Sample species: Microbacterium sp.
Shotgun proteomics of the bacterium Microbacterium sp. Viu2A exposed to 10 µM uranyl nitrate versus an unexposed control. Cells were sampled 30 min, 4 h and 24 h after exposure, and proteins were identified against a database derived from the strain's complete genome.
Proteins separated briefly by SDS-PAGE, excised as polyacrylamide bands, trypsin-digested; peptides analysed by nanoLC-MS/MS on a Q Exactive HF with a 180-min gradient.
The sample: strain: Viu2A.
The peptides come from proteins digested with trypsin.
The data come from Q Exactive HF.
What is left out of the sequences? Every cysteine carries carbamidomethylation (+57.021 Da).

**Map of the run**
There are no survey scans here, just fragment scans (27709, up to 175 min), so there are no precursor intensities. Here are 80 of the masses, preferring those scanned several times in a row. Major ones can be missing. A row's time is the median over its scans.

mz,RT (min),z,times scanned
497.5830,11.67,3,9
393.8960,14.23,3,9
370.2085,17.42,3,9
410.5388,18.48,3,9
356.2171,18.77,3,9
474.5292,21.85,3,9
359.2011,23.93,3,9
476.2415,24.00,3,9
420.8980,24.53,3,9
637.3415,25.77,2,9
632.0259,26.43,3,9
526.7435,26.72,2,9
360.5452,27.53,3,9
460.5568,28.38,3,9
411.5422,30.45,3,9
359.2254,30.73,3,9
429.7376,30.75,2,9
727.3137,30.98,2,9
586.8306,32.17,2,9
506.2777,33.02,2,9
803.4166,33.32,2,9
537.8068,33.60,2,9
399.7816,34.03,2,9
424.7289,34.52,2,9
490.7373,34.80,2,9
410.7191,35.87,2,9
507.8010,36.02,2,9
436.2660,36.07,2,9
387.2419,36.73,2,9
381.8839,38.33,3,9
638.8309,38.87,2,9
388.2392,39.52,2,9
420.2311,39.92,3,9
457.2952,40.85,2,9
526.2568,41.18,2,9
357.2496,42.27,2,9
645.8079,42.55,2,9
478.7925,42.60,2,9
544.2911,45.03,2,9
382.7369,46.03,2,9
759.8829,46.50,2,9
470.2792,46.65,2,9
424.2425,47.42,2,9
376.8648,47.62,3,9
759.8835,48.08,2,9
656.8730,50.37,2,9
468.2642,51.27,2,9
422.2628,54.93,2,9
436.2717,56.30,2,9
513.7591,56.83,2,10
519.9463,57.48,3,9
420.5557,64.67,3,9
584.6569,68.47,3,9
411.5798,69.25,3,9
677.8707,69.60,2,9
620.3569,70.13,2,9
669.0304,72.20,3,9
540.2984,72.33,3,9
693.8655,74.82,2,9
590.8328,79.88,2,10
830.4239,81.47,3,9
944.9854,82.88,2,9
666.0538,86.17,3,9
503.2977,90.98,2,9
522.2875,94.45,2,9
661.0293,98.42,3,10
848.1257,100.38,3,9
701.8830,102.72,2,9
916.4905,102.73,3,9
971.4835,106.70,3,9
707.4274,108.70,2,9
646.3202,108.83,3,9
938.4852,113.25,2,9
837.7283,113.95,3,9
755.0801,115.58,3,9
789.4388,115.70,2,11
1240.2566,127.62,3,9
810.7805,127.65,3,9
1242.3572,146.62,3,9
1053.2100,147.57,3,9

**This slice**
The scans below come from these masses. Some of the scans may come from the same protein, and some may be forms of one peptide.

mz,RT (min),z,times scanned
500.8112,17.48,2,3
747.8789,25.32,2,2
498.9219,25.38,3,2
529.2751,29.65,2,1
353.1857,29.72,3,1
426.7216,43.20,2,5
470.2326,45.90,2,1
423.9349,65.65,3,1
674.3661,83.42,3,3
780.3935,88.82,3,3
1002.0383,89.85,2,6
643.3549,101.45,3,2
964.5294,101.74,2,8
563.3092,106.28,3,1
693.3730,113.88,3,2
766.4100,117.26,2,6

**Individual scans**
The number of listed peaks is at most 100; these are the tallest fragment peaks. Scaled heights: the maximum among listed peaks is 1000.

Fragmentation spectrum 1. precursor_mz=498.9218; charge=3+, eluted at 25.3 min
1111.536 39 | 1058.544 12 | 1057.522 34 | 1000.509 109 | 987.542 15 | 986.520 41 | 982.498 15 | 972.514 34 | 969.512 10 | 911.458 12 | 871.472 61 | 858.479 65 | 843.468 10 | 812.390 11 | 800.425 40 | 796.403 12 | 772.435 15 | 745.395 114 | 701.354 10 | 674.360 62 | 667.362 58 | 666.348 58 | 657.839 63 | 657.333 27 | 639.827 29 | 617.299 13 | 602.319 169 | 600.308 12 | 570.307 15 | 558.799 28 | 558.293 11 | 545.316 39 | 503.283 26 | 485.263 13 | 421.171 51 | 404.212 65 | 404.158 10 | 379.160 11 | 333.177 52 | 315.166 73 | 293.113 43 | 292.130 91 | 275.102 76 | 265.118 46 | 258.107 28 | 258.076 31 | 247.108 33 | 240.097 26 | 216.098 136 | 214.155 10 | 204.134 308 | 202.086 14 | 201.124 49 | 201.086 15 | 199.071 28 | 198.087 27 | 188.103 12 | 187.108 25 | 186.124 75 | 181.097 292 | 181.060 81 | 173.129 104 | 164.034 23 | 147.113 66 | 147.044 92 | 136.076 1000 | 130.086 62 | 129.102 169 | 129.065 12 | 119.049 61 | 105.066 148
Annotation:
147.113  y1 +K
204.134  y2 +G
333.177  y3 +E
404.212  y4 +A
503.283  y5 +V
558.799  y10++
602.319  y11++ +S
666.348  y12++ +Q
292.130  b2 +YQ
379.160  b3 +S
129.102  y1-H2O
130.086  y1-NH3
186.124  y2-H2O
187.108  y2-NH3
315.166  y3-H2O
871.472  y8-H2O
657.839  y12-NH3++
275.102  b2-NH3
173.129  int(SI-CO)
201.086  int(AE)
201.124  int(SI)
240.097  int(AEG-H2O)
258.107  int(AEG)
136.076  imm. Y
Best match: YQSINRETVAEGK (99%)
Protein: DNA-directed RNA polymerase subunit beta' (rpoC, A0A4Y4B5L0, Microbacterium maritypicum)
Likely also present: SQYEQLAEQNRK, 3+, precursor 498.58. Ions: b2 216.098, y4 545.316, y5 674.360, y6 745.395, y7 858.479

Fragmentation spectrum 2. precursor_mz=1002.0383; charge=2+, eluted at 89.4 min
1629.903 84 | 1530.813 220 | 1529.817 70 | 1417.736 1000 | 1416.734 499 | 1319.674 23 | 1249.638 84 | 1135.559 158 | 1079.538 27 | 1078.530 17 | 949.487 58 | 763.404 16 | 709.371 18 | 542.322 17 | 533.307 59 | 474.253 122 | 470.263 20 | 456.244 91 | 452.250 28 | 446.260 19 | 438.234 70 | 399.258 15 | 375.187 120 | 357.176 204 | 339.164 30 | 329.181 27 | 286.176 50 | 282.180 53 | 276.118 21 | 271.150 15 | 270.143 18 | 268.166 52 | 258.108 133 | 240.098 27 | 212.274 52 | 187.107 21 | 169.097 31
Annotation:
533.307  y5
763.404  y7 +TE
949.487  y9 +SV
1078.530  y10 +E
1135.559  y11 +G
1319.674  y13 +AL
1416.734  y14 +P
1529.817  y15 +L
276.118  b3 +STS
375.187  b4 +V
474.253  b5 +V
258.108  b3-H2O
357.176  b4-H2O
456.244  b5-H2O
446.260  a5
169.097  int(PA)
187.107  int(SV)
268.166  int(SVV-H2O)
282.180  int(LPA)
286.176  int(SVV)
399.258  int(SVVL)
Best match: STSVVLPALGESVTEGTVTR (99%)
Protein: Dihydrolipoamide acetyltransferase component of pyruvate dehydrogenase complex (MLI01_19820, A0A4Y4BAF7, Microbacterium maritypicum)

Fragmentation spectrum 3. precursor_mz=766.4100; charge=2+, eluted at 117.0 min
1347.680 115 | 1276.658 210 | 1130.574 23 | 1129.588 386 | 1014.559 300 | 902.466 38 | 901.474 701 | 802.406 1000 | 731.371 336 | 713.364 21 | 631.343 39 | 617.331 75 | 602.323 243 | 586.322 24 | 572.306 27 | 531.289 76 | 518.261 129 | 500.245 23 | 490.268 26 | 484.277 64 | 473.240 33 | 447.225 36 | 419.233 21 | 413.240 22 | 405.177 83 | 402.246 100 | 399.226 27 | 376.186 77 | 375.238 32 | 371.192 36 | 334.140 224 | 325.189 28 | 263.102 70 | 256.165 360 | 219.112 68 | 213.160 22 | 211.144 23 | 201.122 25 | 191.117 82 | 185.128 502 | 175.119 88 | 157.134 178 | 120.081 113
Annotation:
175.119  y1 +R
402.246  y3 +NL
531.289  y4 +E
602.323  y5 +A
731.371  y6 +E
802.406  y7 +A
901.474  y8 +V
1014.559  y9 +L
1129.588  y10 +D
1276.658  y11 +F
1347.680  y12 +A
185.128  b2 +LA
256.165  b3 +A
518.261  b5 +FD
631.343  b6 +L
1130.574  b11
713.364  y6-H2O
500.245  b5-H2O
157.134  a2
490.268  a5
191.117  int(AF-CO)
213.160  int(LV)
219.112  int(AF)
263.102  int(FD)
334.140  int(AFD)
371.192  int(VAEA)
376.186  int(FDL)
399.226  int(DLVA)
405.177  int(AAFD)
413.240  int(LVAE)
447.225  int(AFDL)
120.081  imm. F
Best match: LAAFDLVAEAENLR (99%)
Protein: DNA-directed RNA polymerase subunit beta' (rpoC, A0A4Y4B5L0, Microbacterium maritypicum)

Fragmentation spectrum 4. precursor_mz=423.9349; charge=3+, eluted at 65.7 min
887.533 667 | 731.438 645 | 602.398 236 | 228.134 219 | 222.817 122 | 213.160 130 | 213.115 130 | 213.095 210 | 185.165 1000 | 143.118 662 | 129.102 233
Annotation:
602.398  y5
731.438  y6 +E
887.533  y8 +GV
213.160  b2 +LV
185.165  a2
228.134  int(GLG)
Best match: LVGLGVESIKVR (90%)
Protein: DNA-directed RNA polymerase subunit beta' (rpoC, A0A4Y4B5L0, Microbacterium maritypicum)

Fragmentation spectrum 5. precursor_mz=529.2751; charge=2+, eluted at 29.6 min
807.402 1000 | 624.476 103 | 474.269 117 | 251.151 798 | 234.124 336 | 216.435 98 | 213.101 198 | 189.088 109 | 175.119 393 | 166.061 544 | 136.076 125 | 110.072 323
Annotation:
175.119  y1 +R
807.402  y7
251.151  b2 +LH
110.072  imm. H
Best match: LHPTAFTDR (90%)
Protein: NAD kinase (NMQ05_06775, A0ACD4B9Y3, Microbacterium maritypicum)

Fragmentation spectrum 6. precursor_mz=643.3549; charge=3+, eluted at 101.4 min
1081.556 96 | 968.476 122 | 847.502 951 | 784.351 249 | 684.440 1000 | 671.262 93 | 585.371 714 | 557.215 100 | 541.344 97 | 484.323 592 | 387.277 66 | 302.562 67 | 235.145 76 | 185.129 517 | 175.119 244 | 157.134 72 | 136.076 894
Annotation:
175.119  y1 +R
387.277  y3 +LV
484.323  y4 +P
585.371  y5 +T
684.440  y6 +V
847.502  y7 +Y
185.129  b2 +LA
968.476  b9
1081.556  b10 +L
157.134  a2
671.262  int(PTENDN)
136.076  imm. Y
Best match: LALPTENDNLYVTPLVR (99%)
Protein: Dihydrolipoamide acetyltransferase component of pyruvate dehydrogenase complex (MLI01_19820, A0A4Y4BAF7, Microbacterium maritypicum)

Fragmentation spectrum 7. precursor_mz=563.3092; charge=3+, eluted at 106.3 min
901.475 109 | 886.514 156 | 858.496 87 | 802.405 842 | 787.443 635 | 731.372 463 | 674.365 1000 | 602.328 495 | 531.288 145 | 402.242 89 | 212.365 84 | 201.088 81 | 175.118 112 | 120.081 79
Against scan 3, this peptide measures about 156.10 Da heavier. Recurring here: that scan's y1, y3, y4, y5, y6, y7 and y8. Moved by the same mass: scan 3's b5 to 674.365 (b6 here), b6 to 787.443 (b7 here).
Annotation:
175.118  y1 +R
402.242  y3 +NL
531.288  y4 +E
602.328  y5 +A
731.372  y6 +E
802.405  y7 +A
901.475  y8 +V
674.365  b6
787.443  b7 +L
886.514  b8 +V
201.088  int(AE)
120.081  imm. F
Best match: RLAAFDLVAEAENLR (99%)
Protein: DNA-directed RNA polymerase subunit beta' (rpoC, A0A4Y4B5L0, Microbacterium maritypicum)

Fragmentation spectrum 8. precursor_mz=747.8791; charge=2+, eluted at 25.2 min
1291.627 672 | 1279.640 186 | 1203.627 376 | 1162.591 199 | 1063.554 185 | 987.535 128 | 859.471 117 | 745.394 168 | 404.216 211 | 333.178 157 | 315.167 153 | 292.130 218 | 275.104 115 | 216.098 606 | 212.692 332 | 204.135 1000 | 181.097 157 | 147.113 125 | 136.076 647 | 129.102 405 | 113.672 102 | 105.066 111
Same neutral mass as scan 1, in a different charge state and at about the same time. Recurring here: that scan's b2, y1, y2, y3 and y4.
Annotation:
147.113  y1 +K
204.135  y2 +G
333.178  y3 +E
404.216  y4 +A
1203.627  y11
292.130  b2 +YQ
1162.591  b10
1291.627  b11 +E
129.102  y1-H2O
315.167  y3-H2O
275.104  b2-NH3
216.098  int(QS)
136.076  imm. Y
Best match: YQSINRETVAEGK (90%)
Protein: DNA-directed RNA polymerase subunit beta' (rpoC, A0A4Y4B5L0, Microbacterium maritypicum)

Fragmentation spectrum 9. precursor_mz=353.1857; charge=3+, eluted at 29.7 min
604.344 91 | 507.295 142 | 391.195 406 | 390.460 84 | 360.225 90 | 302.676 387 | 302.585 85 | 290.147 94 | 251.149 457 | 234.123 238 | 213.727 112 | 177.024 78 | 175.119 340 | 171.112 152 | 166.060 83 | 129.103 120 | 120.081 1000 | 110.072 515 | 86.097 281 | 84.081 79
Annotation:
175.119  y1 +R
290.147  y2 +D
391.195  y3 +T
251.149  b2 +LH
86.097  imm. L/I
110.072  imm. H
120.081  imm. F
Best match: LHPTAFTDR (99%)
Protein: NAD kinase (NMQ05_06775, A0ACD4B9Y3, Microbacterium maritypicum)

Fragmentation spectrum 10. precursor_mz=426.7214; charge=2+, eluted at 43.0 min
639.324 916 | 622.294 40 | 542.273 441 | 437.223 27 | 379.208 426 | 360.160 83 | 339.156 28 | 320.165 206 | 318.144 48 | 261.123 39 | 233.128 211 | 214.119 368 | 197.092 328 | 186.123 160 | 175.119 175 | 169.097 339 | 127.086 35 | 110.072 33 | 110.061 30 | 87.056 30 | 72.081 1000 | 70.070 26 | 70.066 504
Annotation:
175.119  y1 +R
379.208  y3 +GF
542.273  y4 +Y
639.324  y5 +P
320.165  y5++
214.119  b2 +VN
622.294  y5-NH3
197.092  b2-NH3
186.123  a2
233.128  int(PY-CO)
261.123  int(PY)
318.144  int(PYG)
70.066  imm. P
72.081  imm. V
87.056  imm. N
Best match: VNPYGFR (99%)
Protein: 30S ribosomal protein S3 (rpsC, A0ACD4B4N2, Microbacterium maritypicum)

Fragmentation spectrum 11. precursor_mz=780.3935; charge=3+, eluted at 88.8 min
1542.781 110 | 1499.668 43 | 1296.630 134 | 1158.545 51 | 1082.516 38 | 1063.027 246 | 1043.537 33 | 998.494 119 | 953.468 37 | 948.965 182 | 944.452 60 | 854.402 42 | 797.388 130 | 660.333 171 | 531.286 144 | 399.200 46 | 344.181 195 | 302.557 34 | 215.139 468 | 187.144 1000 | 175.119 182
Annotation:
175.119  y1 +R
531.286  y4 +LQD
660.333  y5 +E
797.388  y6 +H
399.200  y6++
944.452  y7 +F
1043.537  y8 +V
1158.545  y9 +D
1499.668  y12 +PED
948.965  y16++
998.494  y17++ +V
1063.027  y18++ +E
215.139  b2 +TL
344.181  b3 +E
1296.630  b12
1542.781  b14 +VF
187.144  a2
Best match: TLEVGALRPEDDVFHELQDR (99%)
Protein: DNA-directed RNA polymerase subunit beta' (rpoC, A0A4Y4B5L0, Microbacterium maritypicum)

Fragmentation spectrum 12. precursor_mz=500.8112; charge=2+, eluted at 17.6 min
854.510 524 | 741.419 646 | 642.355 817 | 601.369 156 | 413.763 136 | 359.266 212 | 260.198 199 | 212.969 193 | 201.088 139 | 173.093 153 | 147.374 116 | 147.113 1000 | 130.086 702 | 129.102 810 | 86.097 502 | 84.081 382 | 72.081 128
Annotation:
147.113  y1 +K
260.198  y2 +L
359.266  y3 +V
642.355  b5
741.419  b6 +V
854.510  b7 +L
129.102  y1-H2O
130.086  y1-NH3
72.081  imm. V
84.081  imm. K-NH3
86.097  imm. L/I
Best match: IRKEDVLK (90%)
Protein: Dihydrolipoamide acetyltransferase component of pyruvate dehydrogenase complex (MLI01_19820, A0A4Y4BAF7, Microbacterium maritypicum)

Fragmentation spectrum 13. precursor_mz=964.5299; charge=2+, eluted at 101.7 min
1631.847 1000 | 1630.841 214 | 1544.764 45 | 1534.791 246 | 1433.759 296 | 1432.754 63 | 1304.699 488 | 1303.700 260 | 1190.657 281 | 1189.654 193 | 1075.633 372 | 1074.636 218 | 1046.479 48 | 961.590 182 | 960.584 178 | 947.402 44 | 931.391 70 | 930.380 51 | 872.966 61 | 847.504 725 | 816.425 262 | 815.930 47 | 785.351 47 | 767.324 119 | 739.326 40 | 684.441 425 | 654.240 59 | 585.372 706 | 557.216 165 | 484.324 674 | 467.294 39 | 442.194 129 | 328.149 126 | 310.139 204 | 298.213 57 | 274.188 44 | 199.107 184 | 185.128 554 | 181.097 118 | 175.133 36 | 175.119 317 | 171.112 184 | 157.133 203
The same neutral mass as scan 6, at another charge and at about the same time. Shared peaks include scan 6's b2, y1, y4, y5, y6 and y7.
Annotation:
175.119  y1 +R
274.188  y2 +V
484.324  y4 +PL
585.372  y5 +T
684.441  y6 +V
847.504  y7 +Y
960.584  y8 +L
1074.636  y9 +N
1189.654  y10 +D
1303.700  y11 +N
1432.754  y12 +E
1630.841  y14 +PT
815.930  y14++
185.128  b2 +LA
298.213  b3 +L
467.294  y4-NH3
157.133  a2
171.112  int(PT-CO)
181.097  int(PT-H2O)
199.107  int(PT)
310.139  int(PTE-H2O)
328.149  int(PTE)
442.194  int(PTEN)
961.590  y8 isotope
1190.657  y10 isotope
Best match: LALPTENDNLYVTPLVR (99%)
Protein: Dihydrolipoamide acetyltransferase component of pyruvate dehydrogenase complex (MLI01_19820, A0A4Y4BAF7, Microbacterium maritypicum)

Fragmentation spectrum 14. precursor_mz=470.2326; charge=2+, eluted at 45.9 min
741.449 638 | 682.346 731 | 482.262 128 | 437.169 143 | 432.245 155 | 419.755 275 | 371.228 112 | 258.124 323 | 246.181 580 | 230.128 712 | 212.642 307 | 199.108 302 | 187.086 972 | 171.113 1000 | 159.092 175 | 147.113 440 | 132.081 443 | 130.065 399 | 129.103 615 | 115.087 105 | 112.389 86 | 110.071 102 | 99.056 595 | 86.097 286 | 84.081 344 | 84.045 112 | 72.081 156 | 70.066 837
Annotation:
147.113  y1 +K
246.181  y2 +V
432.245  y4 +GE
682.346  y6 +SY
258.124  b2 +AW
129.103  y1-H2O
230.128  a2
437.169  int(SYGE)
72.081  imm. V
84.045  imm. E-H2O
84.081  imm. K-NH3
159.092  imm. W
Best match: AWSYGEVK (99%)
Protein: DNA-directed RNA polymerase subunit beta' (rpoC, A0A4Y4B5L0, Microbacterium maritypicum)

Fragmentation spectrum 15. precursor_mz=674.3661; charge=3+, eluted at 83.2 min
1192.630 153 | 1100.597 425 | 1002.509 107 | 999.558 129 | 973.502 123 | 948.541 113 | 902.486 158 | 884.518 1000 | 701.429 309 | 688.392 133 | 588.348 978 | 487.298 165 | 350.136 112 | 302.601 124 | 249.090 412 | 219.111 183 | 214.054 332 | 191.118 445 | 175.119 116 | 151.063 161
Annotation:
175.119  y1 +R
487.298  y4 +AQL
588.348  y5 +T
701.429  y6 +L
1002.509  y9 +GDE
219.111  b2 +FA
948.541  b8
191.118  a2
Best match: FAYTRPIVAGDELTAQLR (90%)
Protein: UPF0336 protein F6W70_03100 (F6W70_03100, A0AAD3X3A7, Microbacterium maritypicum)

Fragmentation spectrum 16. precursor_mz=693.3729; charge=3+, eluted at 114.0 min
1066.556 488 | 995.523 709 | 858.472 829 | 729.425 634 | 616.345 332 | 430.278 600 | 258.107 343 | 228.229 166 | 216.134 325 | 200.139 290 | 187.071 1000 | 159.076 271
Annotation:
430.278  y4
616.345  y6 +AD
729.425  y7 +I
858.472  y8 +E
995.523  y9 +H
1066.556  y10 +A
187.071  b2 +DA
258.107  b3 +A
159.076  a2
216.134  int(SK)
Best match: DAASKNIAQIAHEIADLAAR (90%)
Protein: Dihydrolipoamide acetyltransferase component of pyruvate dehydrogenase complex (MLI01_19820, A0A4Y4BAF7, Microbacterium maritypicum)

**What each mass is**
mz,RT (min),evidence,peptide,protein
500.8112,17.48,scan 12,IRKEDVLK,Dihydrolipoamide acetyltransferase component of pyruvate dehydrogenase complex (A0A4Y4BAF7)
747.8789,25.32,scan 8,YQSINRETVAEGK,rpoC
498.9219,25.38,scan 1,YQSINRETVAEGK,rpoC
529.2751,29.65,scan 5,LHPTAFTDR,NAD kinase (A0ACD4B9Y3)
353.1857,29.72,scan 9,LHPTAFTDR,NAD kinase (A0ACD4B9Y3)
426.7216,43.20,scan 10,VNPYGFR,rpsC
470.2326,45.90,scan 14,AWSYGEVK,rpoC
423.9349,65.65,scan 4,LVGLGVESIKVR,rpoC
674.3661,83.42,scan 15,FAYTRPIVAGDELTAQLR,UPF0336 protein F6W70_03100 (A0AAD3X3A7)
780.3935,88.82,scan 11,TLEVGALRPEDDVFHELQDR,rpoC
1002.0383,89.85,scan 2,STSVVLPALGESVTEGTVTR,Dihydrolipoamide acetyltransferase component of pyruvate dehydrogenase complex (A0A4Y4BAF7)
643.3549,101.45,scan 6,LALPTENDNLYVTPLVR,Dihydrolipoamide acetyltransferase component of pyruvate dehydrogenase complex (A0A4Y4BAF7)
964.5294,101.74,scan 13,LALPTENDNLYVTPLVR,Dihydrolipoamide acetyltransferase component of pyruvate dehydrogenase complex (A0A4Y4BAF7)
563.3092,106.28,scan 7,RLAAFDLVAEAENLR,rpoC
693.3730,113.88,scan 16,DAASKNIAQIAHEIADLAAR,Dihydrolipoamide acetyltransferase component of pyruvate dehydrogenase complex (A0A4Y4BAF7)
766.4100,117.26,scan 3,LAAFDLVAEAENLR,rpoC

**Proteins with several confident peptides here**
- Scans 1, 3, 4, 7, 8, 11 and 14: 6 peptides of DNA-directed RNA polymerase subunit beta' (rpoC, A0A4Y4B5L0, Microbacterium maritypicum). These scans cover residues 22-29, 228-247, 264-278, 935-946 and 1159-1171 of its 1291 residues.
- Scans 2, 6, 12, 13 and 16: 4 peptides of Dihydrolipoamide acetyltransferase component of pyruvate dehydrogenase complex (MLI01_19820, A0A4Y4BAF7, Microbacterium maritypicum). These scans cover residues 2-21, 283-299, 321-328 and 464-483 of its 588 residues.